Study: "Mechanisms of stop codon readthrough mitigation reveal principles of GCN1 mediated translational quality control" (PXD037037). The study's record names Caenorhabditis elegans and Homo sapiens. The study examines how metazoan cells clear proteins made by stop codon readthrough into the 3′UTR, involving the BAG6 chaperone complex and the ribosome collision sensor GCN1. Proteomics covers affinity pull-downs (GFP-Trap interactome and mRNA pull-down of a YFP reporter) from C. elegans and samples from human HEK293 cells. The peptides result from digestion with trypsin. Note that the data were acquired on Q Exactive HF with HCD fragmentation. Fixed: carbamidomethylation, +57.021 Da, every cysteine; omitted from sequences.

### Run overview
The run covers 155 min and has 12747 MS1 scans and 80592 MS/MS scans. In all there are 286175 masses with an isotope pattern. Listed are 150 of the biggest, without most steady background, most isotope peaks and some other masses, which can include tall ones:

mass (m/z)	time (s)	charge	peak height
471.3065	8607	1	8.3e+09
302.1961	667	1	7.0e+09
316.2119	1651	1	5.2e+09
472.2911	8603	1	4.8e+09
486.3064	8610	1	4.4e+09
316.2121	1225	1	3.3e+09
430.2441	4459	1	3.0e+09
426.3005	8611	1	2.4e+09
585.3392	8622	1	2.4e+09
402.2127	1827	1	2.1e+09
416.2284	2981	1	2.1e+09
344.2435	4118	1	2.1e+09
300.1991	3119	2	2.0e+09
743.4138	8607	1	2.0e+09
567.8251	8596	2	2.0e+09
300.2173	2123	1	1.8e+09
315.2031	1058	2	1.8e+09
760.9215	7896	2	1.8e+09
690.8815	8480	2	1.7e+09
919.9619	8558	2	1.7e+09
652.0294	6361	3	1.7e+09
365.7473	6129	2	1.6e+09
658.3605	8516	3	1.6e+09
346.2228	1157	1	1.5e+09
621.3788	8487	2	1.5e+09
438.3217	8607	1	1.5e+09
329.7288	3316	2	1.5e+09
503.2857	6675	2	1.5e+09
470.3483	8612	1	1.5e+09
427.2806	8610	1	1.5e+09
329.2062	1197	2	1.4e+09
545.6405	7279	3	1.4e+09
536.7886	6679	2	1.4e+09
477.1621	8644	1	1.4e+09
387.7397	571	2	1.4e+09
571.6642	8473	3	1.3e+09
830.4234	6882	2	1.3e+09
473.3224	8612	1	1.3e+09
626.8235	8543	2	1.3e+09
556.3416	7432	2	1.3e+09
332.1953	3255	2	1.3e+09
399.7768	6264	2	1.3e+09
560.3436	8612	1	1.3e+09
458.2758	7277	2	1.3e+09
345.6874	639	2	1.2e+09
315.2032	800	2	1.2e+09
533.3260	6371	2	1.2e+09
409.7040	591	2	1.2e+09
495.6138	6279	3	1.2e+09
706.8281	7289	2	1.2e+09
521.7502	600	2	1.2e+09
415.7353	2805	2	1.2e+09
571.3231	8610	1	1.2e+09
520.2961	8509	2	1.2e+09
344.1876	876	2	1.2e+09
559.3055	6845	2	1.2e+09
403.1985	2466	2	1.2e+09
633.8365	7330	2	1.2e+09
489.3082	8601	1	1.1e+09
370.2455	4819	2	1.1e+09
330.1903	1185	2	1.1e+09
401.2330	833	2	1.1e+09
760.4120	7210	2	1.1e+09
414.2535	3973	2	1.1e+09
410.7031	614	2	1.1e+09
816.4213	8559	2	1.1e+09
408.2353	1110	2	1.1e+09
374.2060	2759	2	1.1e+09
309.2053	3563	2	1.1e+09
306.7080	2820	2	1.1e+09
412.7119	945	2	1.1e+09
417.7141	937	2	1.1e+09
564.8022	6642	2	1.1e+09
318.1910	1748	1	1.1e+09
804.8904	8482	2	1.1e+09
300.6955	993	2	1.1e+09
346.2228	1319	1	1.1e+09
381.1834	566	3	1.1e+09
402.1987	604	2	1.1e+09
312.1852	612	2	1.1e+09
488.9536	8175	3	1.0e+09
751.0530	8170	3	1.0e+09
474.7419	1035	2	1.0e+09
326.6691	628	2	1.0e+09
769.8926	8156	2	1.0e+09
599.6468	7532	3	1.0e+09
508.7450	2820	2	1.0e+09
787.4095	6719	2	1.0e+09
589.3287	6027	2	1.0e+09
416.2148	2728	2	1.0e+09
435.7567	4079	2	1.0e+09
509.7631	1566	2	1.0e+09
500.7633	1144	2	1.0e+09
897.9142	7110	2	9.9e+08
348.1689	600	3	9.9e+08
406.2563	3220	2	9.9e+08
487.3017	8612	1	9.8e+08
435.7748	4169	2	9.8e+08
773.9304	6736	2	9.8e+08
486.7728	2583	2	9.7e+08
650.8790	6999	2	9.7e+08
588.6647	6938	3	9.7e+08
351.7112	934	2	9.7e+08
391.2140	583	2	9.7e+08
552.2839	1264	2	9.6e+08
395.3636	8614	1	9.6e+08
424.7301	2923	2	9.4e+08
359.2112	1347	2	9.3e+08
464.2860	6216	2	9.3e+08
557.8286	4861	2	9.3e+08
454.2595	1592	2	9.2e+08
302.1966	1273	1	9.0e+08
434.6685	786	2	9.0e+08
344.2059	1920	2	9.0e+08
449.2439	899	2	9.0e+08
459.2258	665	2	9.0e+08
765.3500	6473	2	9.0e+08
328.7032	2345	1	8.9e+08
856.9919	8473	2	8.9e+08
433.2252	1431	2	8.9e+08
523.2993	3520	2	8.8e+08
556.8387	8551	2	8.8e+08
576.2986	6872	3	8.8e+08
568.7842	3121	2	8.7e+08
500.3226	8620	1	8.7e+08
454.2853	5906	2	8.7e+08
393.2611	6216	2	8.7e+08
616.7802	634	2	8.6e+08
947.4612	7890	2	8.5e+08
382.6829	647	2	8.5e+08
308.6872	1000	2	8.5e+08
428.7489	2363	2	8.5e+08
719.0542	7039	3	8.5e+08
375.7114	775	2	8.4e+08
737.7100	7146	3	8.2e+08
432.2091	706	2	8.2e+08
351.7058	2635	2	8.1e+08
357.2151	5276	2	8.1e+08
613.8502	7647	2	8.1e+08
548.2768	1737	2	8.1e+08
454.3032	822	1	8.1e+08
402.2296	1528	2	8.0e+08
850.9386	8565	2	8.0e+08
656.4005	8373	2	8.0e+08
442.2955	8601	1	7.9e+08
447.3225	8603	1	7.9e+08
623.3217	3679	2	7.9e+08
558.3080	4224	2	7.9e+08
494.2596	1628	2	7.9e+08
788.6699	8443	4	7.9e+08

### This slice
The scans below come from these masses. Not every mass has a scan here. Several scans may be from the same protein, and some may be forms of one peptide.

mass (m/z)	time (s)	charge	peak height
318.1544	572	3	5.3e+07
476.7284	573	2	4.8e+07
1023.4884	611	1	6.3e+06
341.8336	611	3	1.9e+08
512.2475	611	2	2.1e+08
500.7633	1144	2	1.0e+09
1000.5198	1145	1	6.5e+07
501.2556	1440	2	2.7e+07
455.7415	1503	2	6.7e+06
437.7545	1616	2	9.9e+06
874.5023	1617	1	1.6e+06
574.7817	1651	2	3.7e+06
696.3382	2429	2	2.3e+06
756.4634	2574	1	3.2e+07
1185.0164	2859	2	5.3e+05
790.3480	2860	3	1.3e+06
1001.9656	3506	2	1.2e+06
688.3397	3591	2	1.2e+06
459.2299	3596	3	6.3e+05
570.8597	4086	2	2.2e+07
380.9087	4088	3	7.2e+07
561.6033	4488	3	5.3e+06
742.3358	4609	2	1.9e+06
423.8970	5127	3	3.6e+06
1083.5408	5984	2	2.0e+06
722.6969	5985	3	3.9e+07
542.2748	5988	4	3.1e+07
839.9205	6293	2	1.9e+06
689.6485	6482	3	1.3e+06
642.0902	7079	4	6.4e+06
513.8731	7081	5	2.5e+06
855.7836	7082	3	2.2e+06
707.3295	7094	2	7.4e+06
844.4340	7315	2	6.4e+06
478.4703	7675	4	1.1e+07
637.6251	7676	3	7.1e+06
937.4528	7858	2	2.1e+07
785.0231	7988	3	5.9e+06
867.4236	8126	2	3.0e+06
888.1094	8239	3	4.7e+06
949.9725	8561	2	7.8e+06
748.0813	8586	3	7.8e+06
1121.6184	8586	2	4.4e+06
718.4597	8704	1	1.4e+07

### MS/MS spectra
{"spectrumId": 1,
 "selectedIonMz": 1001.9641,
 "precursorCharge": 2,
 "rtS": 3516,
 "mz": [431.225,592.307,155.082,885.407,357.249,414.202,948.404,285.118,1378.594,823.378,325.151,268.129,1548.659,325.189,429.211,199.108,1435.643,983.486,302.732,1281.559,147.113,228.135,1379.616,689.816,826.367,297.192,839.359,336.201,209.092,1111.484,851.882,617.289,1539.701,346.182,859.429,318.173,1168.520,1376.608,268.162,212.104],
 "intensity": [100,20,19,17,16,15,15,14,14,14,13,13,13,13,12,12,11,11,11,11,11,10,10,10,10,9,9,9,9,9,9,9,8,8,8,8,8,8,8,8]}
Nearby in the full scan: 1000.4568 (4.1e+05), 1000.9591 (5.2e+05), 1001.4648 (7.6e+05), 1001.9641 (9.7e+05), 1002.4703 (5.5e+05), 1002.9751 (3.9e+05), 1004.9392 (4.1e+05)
Assigned peaks: none made
Match: no confident match

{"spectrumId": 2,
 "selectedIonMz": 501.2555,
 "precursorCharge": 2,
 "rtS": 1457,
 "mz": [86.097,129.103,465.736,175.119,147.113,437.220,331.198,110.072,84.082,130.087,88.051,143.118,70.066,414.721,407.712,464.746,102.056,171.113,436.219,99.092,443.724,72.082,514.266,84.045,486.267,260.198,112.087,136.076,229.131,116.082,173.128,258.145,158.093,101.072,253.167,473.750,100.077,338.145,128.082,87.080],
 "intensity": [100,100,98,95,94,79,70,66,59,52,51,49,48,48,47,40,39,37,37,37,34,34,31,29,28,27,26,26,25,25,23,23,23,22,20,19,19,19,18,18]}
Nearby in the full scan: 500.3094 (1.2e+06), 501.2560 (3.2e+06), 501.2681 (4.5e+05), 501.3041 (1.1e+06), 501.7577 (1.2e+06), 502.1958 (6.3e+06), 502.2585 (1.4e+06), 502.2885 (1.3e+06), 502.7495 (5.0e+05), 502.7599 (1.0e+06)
Assigned peaks: none made
Match: no peptide assigned

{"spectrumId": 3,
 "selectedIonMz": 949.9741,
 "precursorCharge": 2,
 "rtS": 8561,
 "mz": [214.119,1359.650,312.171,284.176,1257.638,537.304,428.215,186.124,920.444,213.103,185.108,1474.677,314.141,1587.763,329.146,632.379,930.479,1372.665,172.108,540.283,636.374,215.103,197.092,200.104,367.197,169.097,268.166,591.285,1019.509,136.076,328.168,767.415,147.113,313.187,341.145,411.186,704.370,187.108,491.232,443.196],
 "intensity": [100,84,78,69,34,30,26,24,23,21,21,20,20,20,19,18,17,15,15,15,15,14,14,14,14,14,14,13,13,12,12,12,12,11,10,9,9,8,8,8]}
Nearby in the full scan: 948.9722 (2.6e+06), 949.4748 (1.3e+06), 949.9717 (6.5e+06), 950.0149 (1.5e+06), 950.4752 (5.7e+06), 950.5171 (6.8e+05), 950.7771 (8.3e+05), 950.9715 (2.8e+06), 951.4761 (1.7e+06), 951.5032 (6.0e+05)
Assigned peaks:
* 591.285 = y6
* 704.370 = y7 +I
* 920.444 = y9 +SE
* 1019.509 = y10 +V
* 1359.650 = y13 +PNE
* 1474.677 = y14 +D
* 1587.763 = y15 +L
* 312.171 = b2 +(+26)-VW
* 540.283 = b4 +LD
* 284.176 = a2
* 341.145 = int PNE
Match: (+26)-VWLDPNEVSEISGANSR, probability 35%; none of these, probability 65%

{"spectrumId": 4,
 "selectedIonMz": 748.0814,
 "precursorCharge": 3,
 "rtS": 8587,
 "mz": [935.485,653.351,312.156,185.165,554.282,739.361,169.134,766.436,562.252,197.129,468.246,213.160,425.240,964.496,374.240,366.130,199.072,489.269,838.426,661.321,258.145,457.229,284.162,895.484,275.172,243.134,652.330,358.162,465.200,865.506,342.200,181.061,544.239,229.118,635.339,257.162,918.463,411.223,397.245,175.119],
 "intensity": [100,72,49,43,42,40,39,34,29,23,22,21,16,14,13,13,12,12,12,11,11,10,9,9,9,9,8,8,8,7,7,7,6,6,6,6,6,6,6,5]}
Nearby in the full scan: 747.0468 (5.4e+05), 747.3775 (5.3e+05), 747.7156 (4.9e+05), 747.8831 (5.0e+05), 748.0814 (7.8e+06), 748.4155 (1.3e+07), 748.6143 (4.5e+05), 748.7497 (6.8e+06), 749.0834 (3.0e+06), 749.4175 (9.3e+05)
Assigned peaks:
* 275.172 = y2 +QK
* 374.240 = y3 +V
* 489.269 = y4 +D
* 652.330 = y5 +Y
* 739.361 = y6 +S
* 838.426 = y7 +V
* 935.485 = y8 +P
* 468.246 = y8++
* 213.160 = b2 +LV
* 766.436 = b7
* 865.506 = b8 +V
* 257.162 = y2-H2O
* 258.145 = y2-NH3
* 918.463 = y8-NH3
* 185.165 = a2
* 169.134 = int VP-CO
* 197.129 = int VP
* 229.118 = int DL
* 243.134 = int LE
* 284.162 = int PVS
* 312.156 = int PVD
* 342.200 = int LEV
* 358.162 = int DLE
* 366.130 = int SYD
* 397.245 = int SIPV
* 411.223 = int VPVD
* 425.240 = int PVDL
* 457.229 = int VDLE
* 465.200 = int VSYD
* 554.282 = int PVDLE
* 562.252 = int PVSYD
* 653.351 = int PVDLEV
* 661.321 = int PVSYDV
Match: LVPVDLEVIESIPVSYDVQK, probability 95%

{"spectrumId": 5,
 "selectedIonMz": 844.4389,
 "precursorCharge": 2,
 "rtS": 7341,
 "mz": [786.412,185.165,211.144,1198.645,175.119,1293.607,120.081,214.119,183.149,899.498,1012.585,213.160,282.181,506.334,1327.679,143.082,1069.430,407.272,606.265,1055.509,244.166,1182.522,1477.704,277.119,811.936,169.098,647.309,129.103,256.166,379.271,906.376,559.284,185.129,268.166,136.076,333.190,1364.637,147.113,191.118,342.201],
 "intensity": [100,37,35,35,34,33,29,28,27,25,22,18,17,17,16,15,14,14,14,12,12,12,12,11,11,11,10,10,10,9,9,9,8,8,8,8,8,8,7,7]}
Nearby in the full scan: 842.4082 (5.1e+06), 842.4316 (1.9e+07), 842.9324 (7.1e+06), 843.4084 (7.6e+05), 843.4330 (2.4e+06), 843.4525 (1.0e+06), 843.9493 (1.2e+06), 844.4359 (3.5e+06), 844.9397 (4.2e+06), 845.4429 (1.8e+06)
Assigned peaks:
* 175.119 = y1 +R
* 1293.607 = y11
* 647.309 = y11++
* 1364.637 = y12 +A
* 211.144 = b2 +LP
* 183.149 = a2
* 282.181 = int PLA
* 120.081 = imm. F
Match: LPLAPSSQLFNEESR, probability 90%

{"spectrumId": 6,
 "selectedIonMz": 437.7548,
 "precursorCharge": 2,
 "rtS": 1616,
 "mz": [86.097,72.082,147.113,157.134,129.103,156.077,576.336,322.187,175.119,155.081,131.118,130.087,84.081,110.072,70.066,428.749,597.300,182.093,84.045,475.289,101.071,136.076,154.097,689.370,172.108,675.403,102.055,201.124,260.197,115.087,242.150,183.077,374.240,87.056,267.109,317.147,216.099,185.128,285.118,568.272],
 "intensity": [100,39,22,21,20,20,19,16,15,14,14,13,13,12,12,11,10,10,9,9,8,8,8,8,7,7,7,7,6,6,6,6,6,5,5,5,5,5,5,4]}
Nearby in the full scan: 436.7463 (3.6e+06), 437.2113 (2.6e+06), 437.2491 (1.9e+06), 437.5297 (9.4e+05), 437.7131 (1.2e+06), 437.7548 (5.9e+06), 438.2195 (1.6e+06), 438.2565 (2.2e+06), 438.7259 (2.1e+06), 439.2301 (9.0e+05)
Assigned peaks:
* 147.113 = y1 +K
* 260.197 = y2 +I
* 374.240 = y3 +N
* 475.289 = y4 +T
* 576.336 = y5 +T
* 675.403 = y6 +V
* 129.103 = y1-H2O
* 130.087 = y1-NH3
* 182.093 = b2-H2O
* 183.077 = b2-NH3
* 597.300 = b6-H2O
* 101.071 = a1
* 172.108 = a2
* 428.749 = precursor-H2O++
* 201.124 = int VT
* 216.099 = int TN
* 317.147 = int TTN
* 72.082 = imm. V
* 84.045 = imm. Q-NH3
* 84.081 = imm. K-NH3
* 86.097 = imm. L/I
* 87.056 = imm. N
Match: QAVTTNIK, probability 99%

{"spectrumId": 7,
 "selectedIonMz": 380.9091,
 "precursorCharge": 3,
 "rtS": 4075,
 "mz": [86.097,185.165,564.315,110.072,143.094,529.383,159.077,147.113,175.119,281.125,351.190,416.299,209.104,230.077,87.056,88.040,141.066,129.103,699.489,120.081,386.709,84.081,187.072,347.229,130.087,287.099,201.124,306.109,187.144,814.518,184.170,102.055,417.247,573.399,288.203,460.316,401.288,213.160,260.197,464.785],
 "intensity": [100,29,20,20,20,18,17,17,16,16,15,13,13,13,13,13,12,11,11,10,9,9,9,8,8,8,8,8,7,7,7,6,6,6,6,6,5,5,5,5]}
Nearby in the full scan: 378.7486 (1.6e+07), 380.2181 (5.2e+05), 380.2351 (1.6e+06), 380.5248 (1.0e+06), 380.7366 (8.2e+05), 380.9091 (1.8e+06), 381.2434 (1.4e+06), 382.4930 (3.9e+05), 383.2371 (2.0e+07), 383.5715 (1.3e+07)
Assigned peaks:
* 147.113 = y1 +K
* 416.299 = y3 +IR
* 529.383 = y4 +I
* 699.489 = y6 +GL
* 814.518 = y7 +D
* 464.785 = y8++ +N
* 213.160 = b2 +LV
* 129.103 = y1-H2O
* 130.087 = y1-NH3
* 185.165 = a2
* 287.099 = int NDG
* 84.081 = imm. K-NH3
* 86.097 = imm. L/I
* 87.056 = imm. N
* 88.040 = imm. D
Match: LVNDGLIIRK, probability 99%

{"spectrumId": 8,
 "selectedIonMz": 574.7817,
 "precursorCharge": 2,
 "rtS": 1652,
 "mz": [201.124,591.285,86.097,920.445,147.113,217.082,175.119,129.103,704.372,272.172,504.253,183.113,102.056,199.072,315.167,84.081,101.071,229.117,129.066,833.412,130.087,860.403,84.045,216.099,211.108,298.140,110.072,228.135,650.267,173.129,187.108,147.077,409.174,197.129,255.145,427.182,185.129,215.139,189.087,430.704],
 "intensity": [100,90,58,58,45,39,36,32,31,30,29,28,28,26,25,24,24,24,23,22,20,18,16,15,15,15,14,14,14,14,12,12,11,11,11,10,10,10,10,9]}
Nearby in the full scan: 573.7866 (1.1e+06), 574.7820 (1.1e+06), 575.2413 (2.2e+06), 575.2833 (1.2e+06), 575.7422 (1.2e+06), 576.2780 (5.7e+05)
Assigned peaks:
* 175.119 = y1 +R
* 504.253 = y5
* 591.285 = y6 +S
* 704.372 = y7 +I
* 833.412 = y8 +E
* 920.445 = y9 +S
* 229.117 = b2 +EV
* 211.108 = b2-H2O
* 298.140 = b3-H2O
* 427.182 = b4-H2O
* 102.056 = a1
* 201.124 = a2
* 101.071 = int GA-CO
* 129.066 = int GA
* 187.108 = int VS
* 189.087 = int SE-CO
* 199.072 = int SE-H2O
* 216.099 = int SGA
* 217.082 = int SE
* 84.045 = imm. E-H2O
* 86.097 = imm. L/I
Match: EVSEISGANSR, probability 99%

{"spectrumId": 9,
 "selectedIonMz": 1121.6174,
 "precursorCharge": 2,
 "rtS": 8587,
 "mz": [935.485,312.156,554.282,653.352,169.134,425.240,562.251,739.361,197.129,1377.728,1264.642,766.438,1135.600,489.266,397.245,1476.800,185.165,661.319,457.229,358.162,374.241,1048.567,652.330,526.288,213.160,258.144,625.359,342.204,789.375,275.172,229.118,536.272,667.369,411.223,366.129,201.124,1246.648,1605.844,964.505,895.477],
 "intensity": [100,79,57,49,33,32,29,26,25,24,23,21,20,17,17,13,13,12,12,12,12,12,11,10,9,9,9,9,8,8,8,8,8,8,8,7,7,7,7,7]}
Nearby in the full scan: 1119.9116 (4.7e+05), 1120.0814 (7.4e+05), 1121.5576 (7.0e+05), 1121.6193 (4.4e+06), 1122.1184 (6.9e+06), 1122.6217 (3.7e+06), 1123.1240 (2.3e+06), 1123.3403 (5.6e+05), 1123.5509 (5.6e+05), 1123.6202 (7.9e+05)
Same neutral mass as scan 4, in a different charge state and at about the same time. Shared peaks include that scan's b2, b7, y2, y3, y4, y5, y6 and y8.
Assigned peaks:
* 275.172 = y2 +QK
* 374.241 = y3 +V
* 489.266 = y4 +D
* 652.330 = y5 +Y
* 739.361 = y6 +S
* 935.485 = y8 +PV
* 1048.567 = y9 +I
* 1135.600 = y10 +S
* 1264.642 = y11 +E
* 1377.728 = y12 +I
* 1476.800 = y13 +V
* 1605.844 = y14 +E
* 213.160 = b2 +LV
* 766.438 = b7
* 258.144 = y2-NH3
* 185.165 = a2
* 169.134 = int VP-CO
* 197.129 = int VP
* 201.124 = int SI
* 229.118 = int DL
* 312.156 = int PVD
* 342.204 = int LEV
* 358.162 = int DLE
* 366.129 = int SYD
* 397.245 = int SIPV
* 411.223 = int VPVD
* 425.240 = int PVDL
* 457.229 = int VDLE
* 554.282 = int PVDLE
* 562.251 = int PVSYD
* 653.352 = int PVDLEV
* 661.319 = int PVSYDV
Match: LVPVDLEVIESIPVSYDVQK, probability 99%

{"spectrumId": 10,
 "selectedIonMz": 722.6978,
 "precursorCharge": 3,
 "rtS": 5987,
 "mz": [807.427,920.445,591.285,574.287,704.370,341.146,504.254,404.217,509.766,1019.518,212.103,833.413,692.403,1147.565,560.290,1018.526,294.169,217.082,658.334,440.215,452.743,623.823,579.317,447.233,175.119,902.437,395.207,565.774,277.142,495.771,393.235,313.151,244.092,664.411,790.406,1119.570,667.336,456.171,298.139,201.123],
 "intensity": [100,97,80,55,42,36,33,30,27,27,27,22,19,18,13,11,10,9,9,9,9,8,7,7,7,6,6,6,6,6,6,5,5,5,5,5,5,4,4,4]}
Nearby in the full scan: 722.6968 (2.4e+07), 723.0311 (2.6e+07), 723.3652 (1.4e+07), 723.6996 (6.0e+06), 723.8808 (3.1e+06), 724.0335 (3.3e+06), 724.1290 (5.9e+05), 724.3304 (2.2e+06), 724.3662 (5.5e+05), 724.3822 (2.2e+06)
Against scan 8, this peptide measures about 1017.52 Da heavier. Shared peaks include that scan's y1, y5, y6, y7, y8 and y9.
Assigned peaks:
* 175.119 = y1 +R
* 447.233 = y4 +ANS
* 504.254 = y5 +G
* 591.285 = y6 +S
* 704.370 = y7 +I
* 833.413 = y8 +E
* 920.445 = y9 +S
* 1019.518 = y10 +V
* 294.169 = b2 +HR
* 393.235 = b3 +V
* 579.317 = b4 +W
* 692.403 = b5 +L
* 807.427 = b6 +D
* 404.217 = b6++
* 452.743 = b7++ +P
* 1018.526 = b8 +N
* 509.766 = b8++
* 1147.565 = b9 +E
* 574.287 = b9++
* 623.823 = b10++ +V
* 667.336 = b11++ +S
* 902.437 = y9-H2O
* 277.142 = b2-NH3
* 790.406 = b6-NH3
* 565.774 = b9-NH3++
* 658.334 = b11-H2O++
* 1119.570 = a9
* 201.123 = int IS
* 212.103 = int PN
* 217.082 = int SE
* 244.092 = int NE
* 341.146 = int PNE
* 440.215 = int LDPN
* 456.171 = int DPNE
Match: HRVWLDPNEVSEISGANSR, probability 99%

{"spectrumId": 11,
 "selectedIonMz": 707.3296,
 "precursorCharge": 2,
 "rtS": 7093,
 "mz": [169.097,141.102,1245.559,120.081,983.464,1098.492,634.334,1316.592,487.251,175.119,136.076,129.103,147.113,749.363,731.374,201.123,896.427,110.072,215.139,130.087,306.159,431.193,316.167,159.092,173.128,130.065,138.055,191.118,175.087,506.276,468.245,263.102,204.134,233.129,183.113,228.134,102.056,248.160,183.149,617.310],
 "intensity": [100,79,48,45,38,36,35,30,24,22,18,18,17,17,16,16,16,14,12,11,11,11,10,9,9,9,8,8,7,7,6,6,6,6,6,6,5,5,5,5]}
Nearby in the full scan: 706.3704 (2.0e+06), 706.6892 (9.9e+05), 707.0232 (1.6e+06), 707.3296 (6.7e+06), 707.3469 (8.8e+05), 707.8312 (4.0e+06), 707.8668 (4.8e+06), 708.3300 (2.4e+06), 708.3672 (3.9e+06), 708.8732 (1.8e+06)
Assigned peaks:
* 175.119 = y1 +R
* 306.159 = y2 +M
* 506.276 = y4 +SI
* 634.334 = y5 +Q
* 749.363 = y6 +D
* 896.427 = y7 +F
* 983.464 = y8 +S
* 1098.492 = y9 +D
* 1245.559 = y10 +F
* 1316.592 = y11 +A
* 169.097 = b2 +PA
* 316.167 = b3 +F
* 431.193 = b4 +D
* 617.310 = y5-NH3
* 141.102 = a2
* 173.128 = int SI-CO
* 183.113 = int SI-H2O
* 201.123 = int SI
* 263.102 = int FD
* 120.081 = imm. F
Match: PAFDSFDQSIMR, probability 99%

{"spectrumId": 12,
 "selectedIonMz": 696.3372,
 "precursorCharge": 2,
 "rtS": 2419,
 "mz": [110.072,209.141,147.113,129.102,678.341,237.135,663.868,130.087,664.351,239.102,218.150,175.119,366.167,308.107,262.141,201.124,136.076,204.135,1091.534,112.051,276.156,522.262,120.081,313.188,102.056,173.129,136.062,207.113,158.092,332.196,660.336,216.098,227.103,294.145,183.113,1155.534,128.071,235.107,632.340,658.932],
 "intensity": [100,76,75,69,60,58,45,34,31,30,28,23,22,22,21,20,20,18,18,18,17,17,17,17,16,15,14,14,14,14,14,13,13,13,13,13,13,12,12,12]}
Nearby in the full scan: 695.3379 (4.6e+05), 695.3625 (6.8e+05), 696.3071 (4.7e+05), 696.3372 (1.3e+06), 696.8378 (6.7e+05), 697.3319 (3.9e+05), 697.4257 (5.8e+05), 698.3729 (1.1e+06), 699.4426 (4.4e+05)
Assigned peaks:
* 147.113 = y1 +K
* 218.150 = y2 +A
* 1155.534 = y10
* 237.135 = b2 +HV
* 129.102 = y1-H2O
* 130.087 = y1-NH3
* 201.124 = y2-NH3
* 1091.534 = y10-CH4SO
* 209.141 = a2
* 110.072 = imm. H
* 136.076 = imm. Y
Match: HVDYVADQM(ox)VAK, probability 90%

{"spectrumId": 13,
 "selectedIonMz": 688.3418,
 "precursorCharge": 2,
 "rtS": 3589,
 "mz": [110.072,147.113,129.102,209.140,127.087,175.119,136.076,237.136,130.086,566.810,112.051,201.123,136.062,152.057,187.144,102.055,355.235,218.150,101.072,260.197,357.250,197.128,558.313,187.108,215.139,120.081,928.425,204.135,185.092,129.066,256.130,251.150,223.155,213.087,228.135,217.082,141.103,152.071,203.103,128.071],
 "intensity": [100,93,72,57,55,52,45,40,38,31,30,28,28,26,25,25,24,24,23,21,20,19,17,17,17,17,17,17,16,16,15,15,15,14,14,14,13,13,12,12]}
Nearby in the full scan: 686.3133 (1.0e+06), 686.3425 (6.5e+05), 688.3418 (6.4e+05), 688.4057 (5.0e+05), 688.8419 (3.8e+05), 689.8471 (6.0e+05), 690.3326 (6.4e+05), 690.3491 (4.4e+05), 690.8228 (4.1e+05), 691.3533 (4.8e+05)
Compared with scan 12, this peptide measures about 15.99 Da lighter. The peaks in common include scan 12's b2, y1 and y2.
Assigned peaks:
* 147.113 = y1 +K
* 218.150 = y2 +A
* 237.136 = b2 +HV
* 928.425 = b8
* 129.102 = y1-H2O
* 130.086 = y1-NH3
* 201.123 = y2-NH3
* 209.140 = a2
* 101.072 = imm. Q
* 110.072 = imm. H
* 136.076 = imm. Y
Match: HVDYVADQMVAK, probability 90%

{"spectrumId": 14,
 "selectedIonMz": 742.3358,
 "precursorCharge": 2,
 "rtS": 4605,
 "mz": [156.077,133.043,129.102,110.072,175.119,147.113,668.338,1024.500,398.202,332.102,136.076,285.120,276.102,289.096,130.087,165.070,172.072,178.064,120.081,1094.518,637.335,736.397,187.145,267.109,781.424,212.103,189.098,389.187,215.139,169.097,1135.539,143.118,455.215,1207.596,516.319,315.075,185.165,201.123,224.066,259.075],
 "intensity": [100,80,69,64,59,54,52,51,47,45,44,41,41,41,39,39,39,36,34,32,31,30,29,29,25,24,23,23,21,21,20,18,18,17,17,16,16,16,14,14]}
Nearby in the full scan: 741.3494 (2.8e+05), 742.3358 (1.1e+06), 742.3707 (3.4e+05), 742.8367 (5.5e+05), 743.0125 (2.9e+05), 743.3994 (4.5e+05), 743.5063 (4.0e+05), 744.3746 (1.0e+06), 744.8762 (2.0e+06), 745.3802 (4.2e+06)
Assigned peaks:
* 156.077 = y1 +H
* 285.120 = y2 +E
* 398.202 = y3 +L
* 668.338 = y6 +GNV
* 781.424 = y7 +I
* 1024.500 = y10 +GGE
* 172.072 = b2 +GN
* 332.102 = b3 +C
* 267.109 = y2-H2O
* 1135.539 = y11-NH3
* 315.075 = b3-NH3
* 110.072 = imm. H
* 133.043 = imm. C(cam)
Match: GNCQGGEIGNVLEH, probability 99%

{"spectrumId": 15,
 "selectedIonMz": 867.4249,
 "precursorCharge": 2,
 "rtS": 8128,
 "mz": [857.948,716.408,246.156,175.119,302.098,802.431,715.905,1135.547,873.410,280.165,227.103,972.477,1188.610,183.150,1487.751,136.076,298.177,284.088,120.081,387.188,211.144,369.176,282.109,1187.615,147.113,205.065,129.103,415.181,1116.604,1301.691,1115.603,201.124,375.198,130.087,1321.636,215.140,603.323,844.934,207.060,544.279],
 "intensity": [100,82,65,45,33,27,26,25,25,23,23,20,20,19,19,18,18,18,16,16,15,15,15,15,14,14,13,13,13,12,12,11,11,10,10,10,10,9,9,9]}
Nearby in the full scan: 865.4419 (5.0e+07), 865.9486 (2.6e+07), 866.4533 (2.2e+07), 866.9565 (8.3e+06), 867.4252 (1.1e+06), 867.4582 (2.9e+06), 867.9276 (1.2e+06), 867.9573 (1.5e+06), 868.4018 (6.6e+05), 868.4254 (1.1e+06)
Assigned peaks:
* 147.113 = y1 +K
* 544.279 = y4 +YFS
* 873.410 = y8
* 972.477 = y9 +V
* 1135.547 = y10 +Y
* 1321.636 = y12 +SV
* 129.103 = y1-H2O
* 130.087 = y1-NH3
* 282.109 = b3-H2O
* 120.081 = imm. F
* 136.076 = imm. Y
Match: DSPLSVYVSGGQYFSK, probability 90%

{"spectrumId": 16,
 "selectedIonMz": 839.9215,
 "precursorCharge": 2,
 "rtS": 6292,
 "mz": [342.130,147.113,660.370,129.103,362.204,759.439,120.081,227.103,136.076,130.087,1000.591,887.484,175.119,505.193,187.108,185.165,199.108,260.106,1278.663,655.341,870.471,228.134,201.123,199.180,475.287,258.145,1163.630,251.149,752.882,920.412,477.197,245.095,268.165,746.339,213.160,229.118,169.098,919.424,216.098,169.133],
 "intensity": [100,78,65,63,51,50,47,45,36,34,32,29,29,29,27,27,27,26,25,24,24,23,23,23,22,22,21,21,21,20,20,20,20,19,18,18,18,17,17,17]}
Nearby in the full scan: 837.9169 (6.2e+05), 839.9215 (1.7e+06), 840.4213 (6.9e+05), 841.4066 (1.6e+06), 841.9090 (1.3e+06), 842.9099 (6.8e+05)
Assigned peaks:
* 147.113 = y1 +K
* 362.204 = y3 +SQ
* 475.287 = y4 +I
* 660.370 = y6 +GQ
* 759.439 = y7 +V
* 887.484 = y8 +Q
* 1000.591 = y9 +L
* 1163.630 = y10 +Y
* 1278.663 = y11 +D
* 752.882 = y13++ +PE
* 920.412 = b8
* 129.103 = y1-H2O
* 130.087 = y1-NH3
* 258.145 = y2-NH3
* 870.471 = y8-NH3
* 199.108 = int PE-CO
* 201.123 = int IS
* 216.098 = int SQ
* 227.103 = int PE
* 228.134 = int QV
* 342.130 = int PED
* 505.193 = int PEDY
* 746.339 = int PEDYLQ
* 136.076 = imm. Y
Match: SSPEDYLQVGQISQK, probability 99%

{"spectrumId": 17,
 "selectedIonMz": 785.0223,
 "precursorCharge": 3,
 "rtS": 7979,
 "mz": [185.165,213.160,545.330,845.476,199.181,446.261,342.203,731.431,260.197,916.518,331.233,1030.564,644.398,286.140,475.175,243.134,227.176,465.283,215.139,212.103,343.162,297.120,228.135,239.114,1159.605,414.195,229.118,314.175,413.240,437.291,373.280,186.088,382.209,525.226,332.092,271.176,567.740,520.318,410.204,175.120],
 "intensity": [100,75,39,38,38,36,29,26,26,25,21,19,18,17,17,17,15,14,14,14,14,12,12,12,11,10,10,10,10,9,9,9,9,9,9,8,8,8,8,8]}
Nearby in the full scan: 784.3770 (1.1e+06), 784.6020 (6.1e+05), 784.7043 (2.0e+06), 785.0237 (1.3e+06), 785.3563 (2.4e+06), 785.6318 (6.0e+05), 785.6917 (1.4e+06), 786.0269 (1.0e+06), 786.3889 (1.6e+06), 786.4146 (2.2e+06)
Assigned peaks: none made
Match: no confident match

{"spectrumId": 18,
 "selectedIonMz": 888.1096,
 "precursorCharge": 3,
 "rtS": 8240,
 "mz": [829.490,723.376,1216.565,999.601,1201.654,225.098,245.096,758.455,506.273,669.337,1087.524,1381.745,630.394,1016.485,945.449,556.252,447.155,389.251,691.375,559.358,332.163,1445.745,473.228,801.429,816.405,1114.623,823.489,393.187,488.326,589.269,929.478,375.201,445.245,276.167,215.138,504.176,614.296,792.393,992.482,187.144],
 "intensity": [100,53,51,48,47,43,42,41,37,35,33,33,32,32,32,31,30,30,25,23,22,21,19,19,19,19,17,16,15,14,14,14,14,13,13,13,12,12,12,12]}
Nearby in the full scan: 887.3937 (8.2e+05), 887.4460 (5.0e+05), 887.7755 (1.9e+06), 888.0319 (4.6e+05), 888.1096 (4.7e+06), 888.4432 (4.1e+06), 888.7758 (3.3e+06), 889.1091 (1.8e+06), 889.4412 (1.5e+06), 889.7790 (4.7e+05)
Assigned peaks:
* 276.167 = y2 +TR
* 389.251 = y3 +L
* 559.358 = y5 +AV
* 630.394 = y6 +A
* 758.455 = y7 +Q
* 829.490 = y8 +A
* 999.601 = y10 +GI
* 1114.623 = y11 +D
* 1201.654 = y12 +S
* 1445.745 = y14 +PM(ox)
* 723.376 = y14++
* 225.098 = b2 +SH
* 393.187 = b4 +PA
* 556.252 = b5 +Y
* 669.337 = b6 +I
* 816.405 = b7 +F
* 945.449 = b8 +E
* 473.228 = b8++
* 1016.485 = b9 +A
* 1087.524 = b10 +A
* 1216.565 = b11 +E
* 1381.745 = y14-CH4SO
* 691.375 = y14-CH4SO++
* 187.144 = int LT-CO
* 215.138 = int LT
* 245.096 = int PM(ox)
* 332.163 = int PAY
* 445.245 = int PAYI
* 447.155 = int PM(ox)SD
* 504.176 = int PM(ox)SDG
Match: SHPAYIFEAAEPM(ox)SDGIAQAAVLTR picked at isotope +1, probability 75%; SHPAYIFEAAEP(ox)MSDGIAQAAVLTR picked at isotope +1, probability 25%
The fragments leave the site open.

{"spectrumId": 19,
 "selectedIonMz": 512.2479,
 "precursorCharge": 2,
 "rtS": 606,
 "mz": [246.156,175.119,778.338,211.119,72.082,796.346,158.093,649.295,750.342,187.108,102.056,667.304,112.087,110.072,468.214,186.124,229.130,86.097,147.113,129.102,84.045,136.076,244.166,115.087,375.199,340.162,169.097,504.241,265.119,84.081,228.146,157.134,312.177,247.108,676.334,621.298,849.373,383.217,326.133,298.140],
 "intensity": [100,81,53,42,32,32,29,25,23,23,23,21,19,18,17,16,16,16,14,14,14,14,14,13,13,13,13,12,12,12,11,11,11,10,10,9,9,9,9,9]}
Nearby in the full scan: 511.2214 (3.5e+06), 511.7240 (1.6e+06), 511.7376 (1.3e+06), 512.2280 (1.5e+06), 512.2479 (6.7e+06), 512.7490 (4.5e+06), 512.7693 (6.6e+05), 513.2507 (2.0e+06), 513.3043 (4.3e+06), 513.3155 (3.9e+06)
Assigned peaks:
* 175.119 = y1 +R
* 246.156 = y2 +A
* 375.199 = y3 +E
* 504.241 = y4 +E
* 667.304 = y5 +Y
* 796.346 = y6 +E
* 228.146 = b2 +AR
* 649.295 = b5 +EYE
* 778.338 = b6 +E
* 849.373 = b7 +A
* 158.093 = y1-NH3
* 229.130 = y2-NH3
* 468.214 = y7-NH3++
* 211.119 = b2-NH3
* 340.162 = b3-NH3
* 621.298 = a5
* 750.342 = a6
* 84.045 = imm. E-H2O
* 102.056 = imm. E
* 112.087 = imm. R-NH3
* 136.076 = imm. Y
Match: AREYEEAR, probability 99%

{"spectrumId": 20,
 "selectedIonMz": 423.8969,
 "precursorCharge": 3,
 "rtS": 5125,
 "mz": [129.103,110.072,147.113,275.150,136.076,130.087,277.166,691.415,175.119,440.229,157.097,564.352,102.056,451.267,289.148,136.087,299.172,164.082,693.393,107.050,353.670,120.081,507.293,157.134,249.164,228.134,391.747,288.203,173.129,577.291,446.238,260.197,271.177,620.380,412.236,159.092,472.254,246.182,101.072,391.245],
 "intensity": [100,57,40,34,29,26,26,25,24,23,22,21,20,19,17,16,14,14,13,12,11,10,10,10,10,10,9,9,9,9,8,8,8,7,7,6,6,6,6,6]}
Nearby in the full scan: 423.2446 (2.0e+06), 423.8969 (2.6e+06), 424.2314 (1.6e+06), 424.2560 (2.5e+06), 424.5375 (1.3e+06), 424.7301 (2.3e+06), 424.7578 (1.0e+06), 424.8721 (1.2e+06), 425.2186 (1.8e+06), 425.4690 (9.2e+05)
Assigned peaks:
* 175.119 = y1 +R
* 288.203 = y2 +L
* 451.267 = y3 +Y
* 564.352 = y4 +L
* 693.393 = y5 +E
* 164.082 = b1 +(+26)-H
* 277.166 = b2 +L
* 440.229 = b3 +Y
* 577.291 = b4 +H
* 289.148 = b4++
* 353.670 = b5++ +E
* 271.177 = y2-NH3
* 136.087 = a1
* 412.236 = a3
* 102.056 = imm. E
* 110.072 = imm. H
* 136.076 = imm. Y
Match: (+26)-HLYHELYLR, probability 85%; none of these, probability 15%

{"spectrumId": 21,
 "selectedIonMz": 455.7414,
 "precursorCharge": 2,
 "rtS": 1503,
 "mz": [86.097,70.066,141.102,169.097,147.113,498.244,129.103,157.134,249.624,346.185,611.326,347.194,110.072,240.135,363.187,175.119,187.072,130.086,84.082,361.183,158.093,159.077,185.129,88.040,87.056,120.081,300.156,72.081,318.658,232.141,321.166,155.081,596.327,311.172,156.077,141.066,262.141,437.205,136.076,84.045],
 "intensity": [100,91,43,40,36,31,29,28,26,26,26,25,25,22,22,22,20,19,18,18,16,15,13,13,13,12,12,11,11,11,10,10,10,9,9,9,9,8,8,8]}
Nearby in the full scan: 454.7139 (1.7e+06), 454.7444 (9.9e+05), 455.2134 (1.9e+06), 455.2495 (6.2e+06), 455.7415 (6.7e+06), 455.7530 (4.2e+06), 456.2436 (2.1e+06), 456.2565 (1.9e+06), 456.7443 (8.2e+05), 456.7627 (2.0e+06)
Assigned peaks:
* 175.119 = y1 +R
* 361.183 = y3 +GE
* 498.244 = y4 +H
* 249.624 = y4++
* 611.326 = y5 +L
* 187.072 = b2 +DA
* 300.156 = b3 +I
* 158.093 = y1-NH3
* 88.040 = a1
* 159.077 = a2
* 84.045 = imm. E-H2O
* 86.097 = imm. L/I
* 110.072 = imm. H
Match: DAILHGER, probability 80%; none of these, probability 20%

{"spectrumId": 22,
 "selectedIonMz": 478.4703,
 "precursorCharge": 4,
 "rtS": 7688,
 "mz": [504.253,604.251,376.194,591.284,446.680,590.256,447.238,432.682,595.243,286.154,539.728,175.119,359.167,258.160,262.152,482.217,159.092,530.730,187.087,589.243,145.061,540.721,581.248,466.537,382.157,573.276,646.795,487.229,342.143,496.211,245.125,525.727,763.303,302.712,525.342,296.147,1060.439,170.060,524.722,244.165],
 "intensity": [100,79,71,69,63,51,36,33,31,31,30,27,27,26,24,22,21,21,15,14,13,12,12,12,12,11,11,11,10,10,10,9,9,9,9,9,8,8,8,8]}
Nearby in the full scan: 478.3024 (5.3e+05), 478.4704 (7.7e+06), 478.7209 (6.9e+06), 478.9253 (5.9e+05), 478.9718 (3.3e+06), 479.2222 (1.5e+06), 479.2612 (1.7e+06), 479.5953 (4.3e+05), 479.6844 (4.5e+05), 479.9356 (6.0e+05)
Against scan 10, this peptide measures about 255.22 Da lighter. Shared peaks include that scan's y1, y4, y5 and y6. Shifted by that mass: that scan's b8 to 763.303 (b6 here).
Assigned peaks:
* 175.119 = y1 +R
* 262.152 = y2 +S
* 376.194 = y3 +N
* 447.238 = y4 +A
* 504.253 = y5 +G
* 591.284 = y6 +S
* 296.147 = y6++
* 286.154 = b2 +VW
* 763.303 = b6
* 245.125 = y2-NH3
* 359.167 = y3-NH3
* 487.229 = y5-NH3
* 573.276 = y6-H2O
* 1060.439 = b9-H2O
* 258.160 = a2
* 145.061 = int SG
* 159.092 = imm. W
Match: VWLDPNEVSEISGANSR with a calcium ion in place of two protons (+37.947 Da); the site is not settled, probability 90%

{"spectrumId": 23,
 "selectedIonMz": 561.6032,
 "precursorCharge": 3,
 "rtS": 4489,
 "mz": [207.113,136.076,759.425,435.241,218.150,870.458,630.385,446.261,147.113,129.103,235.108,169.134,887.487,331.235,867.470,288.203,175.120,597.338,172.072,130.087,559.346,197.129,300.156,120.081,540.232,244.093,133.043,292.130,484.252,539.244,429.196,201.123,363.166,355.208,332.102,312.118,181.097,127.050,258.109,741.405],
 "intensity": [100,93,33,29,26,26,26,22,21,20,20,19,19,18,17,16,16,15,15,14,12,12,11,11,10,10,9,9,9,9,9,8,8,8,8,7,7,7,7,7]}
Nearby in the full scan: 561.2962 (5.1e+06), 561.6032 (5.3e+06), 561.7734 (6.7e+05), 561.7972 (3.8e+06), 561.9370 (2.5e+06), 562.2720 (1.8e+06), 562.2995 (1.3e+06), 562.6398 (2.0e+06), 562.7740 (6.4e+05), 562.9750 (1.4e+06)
Compared with scan 14, the neutral mass is about 199.13 Da heavier. Shared peaks include that scan's b2 and b3. Moved by the same mass: scan 14's y1 to 355.208 (y3 here), y2 to 484.252 (y4 here), y3 to 597.338 (y5 here), y6 to 867.470 (y8 here).
Assigned peaks:
* 147.113 = y1 +K
* 218.150 = y2 +A
* 355.208 = y3 +H
* 484.252 = y4 +E
* 597.338 = y5 +L
* 867.470 = y8 +GNV
* 172.072 = b2 +GN
* 332.102 = b3 +C
* 129.103 = y1-H2O
* 130.087 = y1-NH3
* 201.123 = y2-NH3
* 133.043 = imm. C(cam)
Match: GNCQGGEIGNVLEHAK, probability 99%
Probable second peptide in the scan: AYQEALDIAK (2+, m/z 561.30): b2 235.108, y3 331.235, b3 363.166, y4 446.261, y5 559.346, y6 630.385, y7 759.425, y8 887.487

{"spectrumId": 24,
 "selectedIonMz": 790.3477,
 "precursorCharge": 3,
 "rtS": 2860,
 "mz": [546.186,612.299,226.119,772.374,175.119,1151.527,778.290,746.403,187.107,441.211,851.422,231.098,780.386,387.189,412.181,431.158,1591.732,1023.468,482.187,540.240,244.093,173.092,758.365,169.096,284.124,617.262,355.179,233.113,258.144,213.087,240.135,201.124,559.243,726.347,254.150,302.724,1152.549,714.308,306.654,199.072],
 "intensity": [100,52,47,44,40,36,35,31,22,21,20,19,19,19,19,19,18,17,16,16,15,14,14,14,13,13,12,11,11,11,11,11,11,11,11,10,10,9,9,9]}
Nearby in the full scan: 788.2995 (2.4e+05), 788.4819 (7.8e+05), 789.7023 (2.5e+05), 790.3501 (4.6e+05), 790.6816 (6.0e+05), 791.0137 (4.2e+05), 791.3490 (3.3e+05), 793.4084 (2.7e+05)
Assigned peaks:
* 233.113 = y2 +VD
* 778.290 = y7
* 258.144 = b2 +KE
* 387.189 = b3 +E
* 612.299 = b5 +PQ
* 306.654 = b5++
* 355.179 = b6++ +P
* 780.386 = b7 +A
* 851.422 = b8 +A
* 1023.468 = b10 +GD
* 1151.527 = b11 +Q
* 1591.732 = b15
* 240.135 = b2-H2O
* 244.093 = int AGD
* 284.124 = int PGE
* 412.181 = int QPGE
* 431.158 = int PGEM(ox)
* 441.211 = int QPQS
* 540.240 = int PAAGDQ
* 546.186 = int PGEM(ox)D
Match: KEEPQPAAGDQPQSQPGEM(ox)DVD, probability 90%

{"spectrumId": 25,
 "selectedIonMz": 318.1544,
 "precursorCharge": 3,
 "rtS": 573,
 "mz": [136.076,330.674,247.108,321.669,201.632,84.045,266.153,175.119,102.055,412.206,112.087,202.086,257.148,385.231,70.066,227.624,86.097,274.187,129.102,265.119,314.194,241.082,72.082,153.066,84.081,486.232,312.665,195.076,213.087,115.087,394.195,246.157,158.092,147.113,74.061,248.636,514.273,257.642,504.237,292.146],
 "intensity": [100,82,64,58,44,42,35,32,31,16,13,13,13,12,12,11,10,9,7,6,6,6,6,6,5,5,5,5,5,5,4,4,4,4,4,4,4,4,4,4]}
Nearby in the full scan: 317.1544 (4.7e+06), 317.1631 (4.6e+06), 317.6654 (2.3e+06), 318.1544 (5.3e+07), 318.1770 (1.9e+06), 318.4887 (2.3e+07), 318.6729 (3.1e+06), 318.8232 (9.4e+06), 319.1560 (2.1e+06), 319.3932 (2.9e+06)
Assigned peaks:
* 175.119 = y1 +R
* 201.632 = y3++ +AR
* 266.153 = y4++ +E
* 330.674 = y5++ +E
* 412.206 = y6++ +Y
* 158.092 = y1-NH3
* 314.194 = y2-NH3
* 385.231 = y3-NH3
* 514.273 = y4-NH3
* 257.148 = y4-H2O++
* 257.642 = y4-NH3++
* 321.669 = y5-H2O++
* 102.055 = a1
* 265.119 = a2
* 486.232 = int EEAR
* 84.045 = imm. E-H2O
* 112.087 = imm. R-NH3
* 136.076 = imm. Y
Match: EYEEARR, probability 99%

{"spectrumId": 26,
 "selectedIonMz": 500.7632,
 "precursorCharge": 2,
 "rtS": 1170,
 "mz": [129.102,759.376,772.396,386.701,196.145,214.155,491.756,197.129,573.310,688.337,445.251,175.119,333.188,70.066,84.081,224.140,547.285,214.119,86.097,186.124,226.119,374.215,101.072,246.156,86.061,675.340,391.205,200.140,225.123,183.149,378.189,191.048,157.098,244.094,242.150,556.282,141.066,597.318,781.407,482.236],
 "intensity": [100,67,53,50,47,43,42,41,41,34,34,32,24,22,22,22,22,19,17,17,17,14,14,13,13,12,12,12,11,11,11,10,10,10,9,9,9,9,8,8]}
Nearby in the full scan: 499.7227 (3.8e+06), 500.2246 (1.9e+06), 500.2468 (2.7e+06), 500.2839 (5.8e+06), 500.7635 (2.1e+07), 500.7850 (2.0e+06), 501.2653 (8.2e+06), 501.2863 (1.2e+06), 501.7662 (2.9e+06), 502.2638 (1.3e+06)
Assigned peaks:
* 175.119 = y1 +R
* 246.156 = y2 +A
* 374.215 = y3 +Q
* 445.251 = y4 +A
* 573.310 = y5 +Q
* 688.337 = y6 +D
* 759.376 = y7 +A
* 242.150 = b2 +QL
* 224.140 = b2-H2O
* 225.123 = b2-NH3
* 101.072 = a1
* 214.155 = a2
* 491.756 = precursor-H2O++
* 244.094 = int DQ
* 86.097 = imm. L/I
Match: QLADQAQAR, probability 99%

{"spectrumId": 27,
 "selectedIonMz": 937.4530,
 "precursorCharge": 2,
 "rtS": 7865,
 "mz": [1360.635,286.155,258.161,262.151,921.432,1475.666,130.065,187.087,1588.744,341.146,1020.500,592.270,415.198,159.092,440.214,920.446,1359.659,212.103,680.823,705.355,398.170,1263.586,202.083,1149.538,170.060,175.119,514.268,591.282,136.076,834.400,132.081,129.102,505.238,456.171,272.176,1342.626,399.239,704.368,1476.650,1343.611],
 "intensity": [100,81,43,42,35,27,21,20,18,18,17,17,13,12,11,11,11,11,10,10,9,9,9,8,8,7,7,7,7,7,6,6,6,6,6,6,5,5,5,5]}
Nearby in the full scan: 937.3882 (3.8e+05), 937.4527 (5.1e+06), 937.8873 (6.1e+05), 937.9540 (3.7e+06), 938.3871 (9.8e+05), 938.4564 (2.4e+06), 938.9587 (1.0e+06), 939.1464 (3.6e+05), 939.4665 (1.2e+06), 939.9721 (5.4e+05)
Relative to scan 22, this peptide measures about 36.96 Da lighter. The peaks in common include scan 22's b2, y1 and y2.
Assigned peaks:
* 175.119 = y1 +R
* 262.151 = y2 +S
* 505.238 = y5 +GAN(deam)
* 592.270 = y6 +S
* 705.355 = y7 +I
* 834.400 = y8 +E
* 921.432 = y9 +S
* 1020.500 = y10 +V
* 1149.538 = y11 +E
* 1263.586 = y12 +N
* 1360.635 = y13 +P
* 680.823 = y13++
* 1475.666 = y14 +D
* 1588.744 = y15 +L
* 286.155 = b2 +VW
* 399.239 = b3 +L
* 514.268 = b4 +D
* 1342.626 = y13-H2O
* 1343.611 = y13-NH3
* 258.161 = a2
* 212.103 = int PN
* 341.146 = int PNE
* 415.198 = int WLD
* 440.214 = int LDPN
* 456.171 = int DPNE
* 159.092 = imm. W
Match: VWLDPNEVSEISGAN(deam)SR, probability 98%

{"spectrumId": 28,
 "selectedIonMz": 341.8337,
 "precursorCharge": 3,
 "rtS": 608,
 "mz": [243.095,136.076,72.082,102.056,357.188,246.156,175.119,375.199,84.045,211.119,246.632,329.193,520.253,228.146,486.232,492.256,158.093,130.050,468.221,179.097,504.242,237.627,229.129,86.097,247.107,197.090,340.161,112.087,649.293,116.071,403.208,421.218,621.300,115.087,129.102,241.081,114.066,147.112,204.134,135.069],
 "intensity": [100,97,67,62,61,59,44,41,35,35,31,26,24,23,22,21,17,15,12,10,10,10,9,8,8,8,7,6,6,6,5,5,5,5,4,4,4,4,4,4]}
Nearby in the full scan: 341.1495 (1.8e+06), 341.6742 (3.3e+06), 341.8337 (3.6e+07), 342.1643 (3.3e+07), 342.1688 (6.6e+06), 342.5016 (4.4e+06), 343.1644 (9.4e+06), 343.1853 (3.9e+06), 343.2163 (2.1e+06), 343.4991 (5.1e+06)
Same neutral mass as scan 19, in a different charge state and at about the same time. Recurring here: scan 19's b2, b5, y1, y2, y3 and y4.
Assigned peaks:
* 175.119 = y1 +R
* 246.156 = y2 +A
* 375.199 = y3 +E
* 504.242 = y4 +E
* 228.146 = b2 +AR
* 357.188 = b3 +E
* 179.097 = b3++
* 520.253 = b4 +Y
* 649.293 = b5 +E
* 158.093 = y1-NH3
* 229.129 = y2-NH3
* 486.232 = y4-H2O
* 211.119 = b2-NH3
* 340.161 = b3-NH3
* 329.193 = a3
* 492.256 = a4
* 621.300 = a5
* 84.045 = imm. E-H2O
* 102.056 = imm. E
* 112.087 = imm. R-NH3
* 136.076 = imm. Y
Match: AREYEEAR, probability 99%

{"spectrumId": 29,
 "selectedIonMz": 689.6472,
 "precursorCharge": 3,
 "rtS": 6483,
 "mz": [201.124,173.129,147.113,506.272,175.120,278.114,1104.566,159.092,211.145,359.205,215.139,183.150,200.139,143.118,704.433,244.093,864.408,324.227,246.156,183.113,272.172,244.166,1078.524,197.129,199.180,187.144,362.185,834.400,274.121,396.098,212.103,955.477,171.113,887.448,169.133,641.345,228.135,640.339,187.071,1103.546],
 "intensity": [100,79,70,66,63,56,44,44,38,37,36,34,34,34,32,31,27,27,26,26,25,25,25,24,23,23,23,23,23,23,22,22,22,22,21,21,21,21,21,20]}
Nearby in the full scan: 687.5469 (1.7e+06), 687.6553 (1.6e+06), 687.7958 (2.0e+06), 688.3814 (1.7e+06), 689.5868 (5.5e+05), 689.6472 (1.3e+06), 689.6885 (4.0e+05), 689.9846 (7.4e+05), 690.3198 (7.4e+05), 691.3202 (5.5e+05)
Assigned peaks:
* 175.120 = y1 +R
* 272.172 = y2 +P
* 359.205 = y3 +S
* 506.272 = y4 +F
* 201.124 = b2 +LS
* 183.113 = b2-H2O
* 173.129 = a2
* 244.093 = int GGE
* 159.092 = imm. W
Match: LSWNSTGENGGENDVFSPR picked at isotope +1, probability 85%; none of these, probability 15%

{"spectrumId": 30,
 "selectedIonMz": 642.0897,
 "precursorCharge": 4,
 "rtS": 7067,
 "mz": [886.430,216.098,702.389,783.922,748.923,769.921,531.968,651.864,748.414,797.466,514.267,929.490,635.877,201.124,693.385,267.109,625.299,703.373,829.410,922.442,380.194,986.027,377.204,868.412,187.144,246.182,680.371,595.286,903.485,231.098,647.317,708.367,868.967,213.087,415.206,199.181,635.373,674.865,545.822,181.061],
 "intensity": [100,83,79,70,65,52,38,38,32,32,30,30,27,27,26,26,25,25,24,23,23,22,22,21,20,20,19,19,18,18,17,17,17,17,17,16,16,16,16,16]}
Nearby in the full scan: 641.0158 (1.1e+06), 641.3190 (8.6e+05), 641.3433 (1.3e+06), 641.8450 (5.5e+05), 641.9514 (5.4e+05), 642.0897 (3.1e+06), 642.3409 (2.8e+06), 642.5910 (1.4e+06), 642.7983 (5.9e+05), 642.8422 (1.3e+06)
Assigned peaks:
* 377.204 = y3 +TEK
* 514.267 = y4 +H
* 829.410 = y7 +SVE
* 415.206 = y7++
* 886.430 = y8 +G
* 929.490 = y16++
* 986.027 = y17++ +I
* 703.373 = y18+++ +H
* 216.098 = b2 +SQ
* 595.286 = b5 +LEH
* 708.367 = b6 +I
* 545.822 = b9++ +LLR
* 651.864 = b11++ +PD
* 702.389 = b12++ +T
* 783.922 = b13++ +Y
* 868.967 = b15++ +IG
* 625.299 = y5-H2O
* 868.412 = y8-H2O
* 693.385 = b12-H2O++
* 903.485 = b16-H2O++
* 680.371 = a6
* 213.087 = int PD
* 231.098 = int TE
* 267.109 = int EH
* 380.194 = int LEH
Match: SQLEHILLRPDTYIGSVEHTEK, probability 99%

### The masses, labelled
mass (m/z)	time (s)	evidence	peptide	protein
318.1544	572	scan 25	EYEEARR	rpl-19
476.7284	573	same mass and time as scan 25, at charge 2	EYEEARR	rpl-19
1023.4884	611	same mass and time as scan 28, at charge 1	AREYEEAR	rpl-19
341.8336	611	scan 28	AREYEEAR	rpl-19
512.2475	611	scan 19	AREYEEAR	rpl-19
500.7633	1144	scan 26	QLADQAQAR	rpl-19
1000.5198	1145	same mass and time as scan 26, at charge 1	QLADQAQAR	rpl-19
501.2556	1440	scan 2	unassigned	-
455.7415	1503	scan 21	DAILHGER (uncertain)	mrpl-37, if the peptide is right
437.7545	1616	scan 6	QAVTTNIK	hsp-110
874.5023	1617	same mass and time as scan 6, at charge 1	QAVTTNIK	hsp-110
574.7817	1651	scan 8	EVSEISGANSR	rpl-19
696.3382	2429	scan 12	HVDYVADQM(ox)VAK	top-2
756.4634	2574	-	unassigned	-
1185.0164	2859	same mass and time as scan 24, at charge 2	KEEPQPAAGDQPQSQPGEM(ox)DVD	hsp-110
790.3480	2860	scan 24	KEEPQPAAGDQPQSQPGEM(ox)DVD	hsp-110
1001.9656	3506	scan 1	unassigned	-
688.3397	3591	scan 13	HVDYVADQMVAK	top-2
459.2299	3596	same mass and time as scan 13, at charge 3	HVDYVADQMVAK	top-2
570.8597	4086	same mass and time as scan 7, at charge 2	LVNDGLIIRK	rpl-19
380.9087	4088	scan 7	LVNDGLIIRK	rpl-19
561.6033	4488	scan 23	GNCQGGEIGNVLEHAK	cpz-2
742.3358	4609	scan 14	GNCQGGEIGNVLEH	cpz-2
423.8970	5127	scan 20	(+26)-HLYHELYLR	rpl-19
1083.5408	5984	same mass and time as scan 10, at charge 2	HRVWLDPNEVSEISGANSR	rpl-19
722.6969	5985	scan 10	HRVWLDPNEVSEISGANSR	rpl-19
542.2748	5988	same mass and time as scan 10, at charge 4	HRVWLDPNEVSEISGANSR	rpl-19
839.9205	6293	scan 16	SSPEDYLQVGQISQK	hrg-11.3
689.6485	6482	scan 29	LSWNSTGENGGENDVFSPR picked at isotope +1	hsp-110
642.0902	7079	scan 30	SQLEHILLRPDTYIGSVEHTEK	top-2
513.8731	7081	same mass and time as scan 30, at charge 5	SQLEHILLRPDTYIGSVEHTEK	top-2
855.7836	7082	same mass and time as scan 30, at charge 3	SQLEHILLRPDTYIGSVEHTEK	top-2
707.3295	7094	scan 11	PAFDSFDQSIMR	hsp-110
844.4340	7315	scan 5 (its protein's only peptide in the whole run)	LPLAPSSQLFNEESR	Headcase N-terminal domain-containing protein (O16485) (rests on one peptide)
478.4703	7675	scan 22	VWLDPNEVSEISGANSR with a calcium ion in place of two protons (+37.947 Da); the site is not settled	rpl-19
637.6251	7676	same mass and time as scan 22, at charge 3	VWLDPNEVSEISGANSR, carrying a calcium ion in place of two protons (+37.947 Da) at an undetermined site	rpl-19
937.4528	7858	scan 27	VWLDPNEVSEISGAN(deam)SR	rpl-19
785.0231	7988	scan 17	unassigned	-
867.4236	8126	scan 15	DSPLSVYVSGGQYFSK	mrpl-37
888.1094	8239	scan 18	SHPAYIFEAAEPM(ox)SDGIAQAAVLTR picked at isotope +1 (site uncertain)	mrpl-37
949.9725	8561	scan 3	(+26)-VWLDPNEVSEISGANSR (only a guess)	rpl-19, if the peptide is right
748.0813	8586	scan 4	LVPVDLEVIESIPVSYDVQK	hsp-110
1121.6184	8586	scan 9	LVPVDLEVIESIPVSYDVQK	hsp-110
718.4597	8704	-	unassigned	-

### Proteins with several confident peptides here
- Scans 4, 6, 9, 11, 24 and 29: 5 peptides of Heat shock protein 110 (hsp-110, Q05036). These scans cover residues 54-61, 407-425, 536-555, 656-667 and 755-776 of its 776 residues.
- Scans 7, 8, 10, 19, 20, 22, 25, 26, 27 and 28: 8 peptides of Large ribosomal subunit protein eL19 (rpl-19, O02639). These scans cover residues 20-38, 44-53, 63-71, 118-126 and 154-162 of its 198 residues. Scan 3 may belong here too.
- Scans 12, 13 and 30: 2 peptides of DNA topoisomerase 2 top-2 (top-2, Q23670). These scans cover residues 71-92 and 359-370 of its 1520 residues.
- Scans 14 and 23: 2 peptides of cathepsin X (cpz-2, P92005). These scans cover residues 289-304 of its 467 residues.
- Scans 15 and 18: 2 peptides of Large ribosomal subunit protein mL37 (mrpl-37, O18199). These scans cover residues 90-114 and 213-228 of its 432 residues. Scan 21 may belong here too.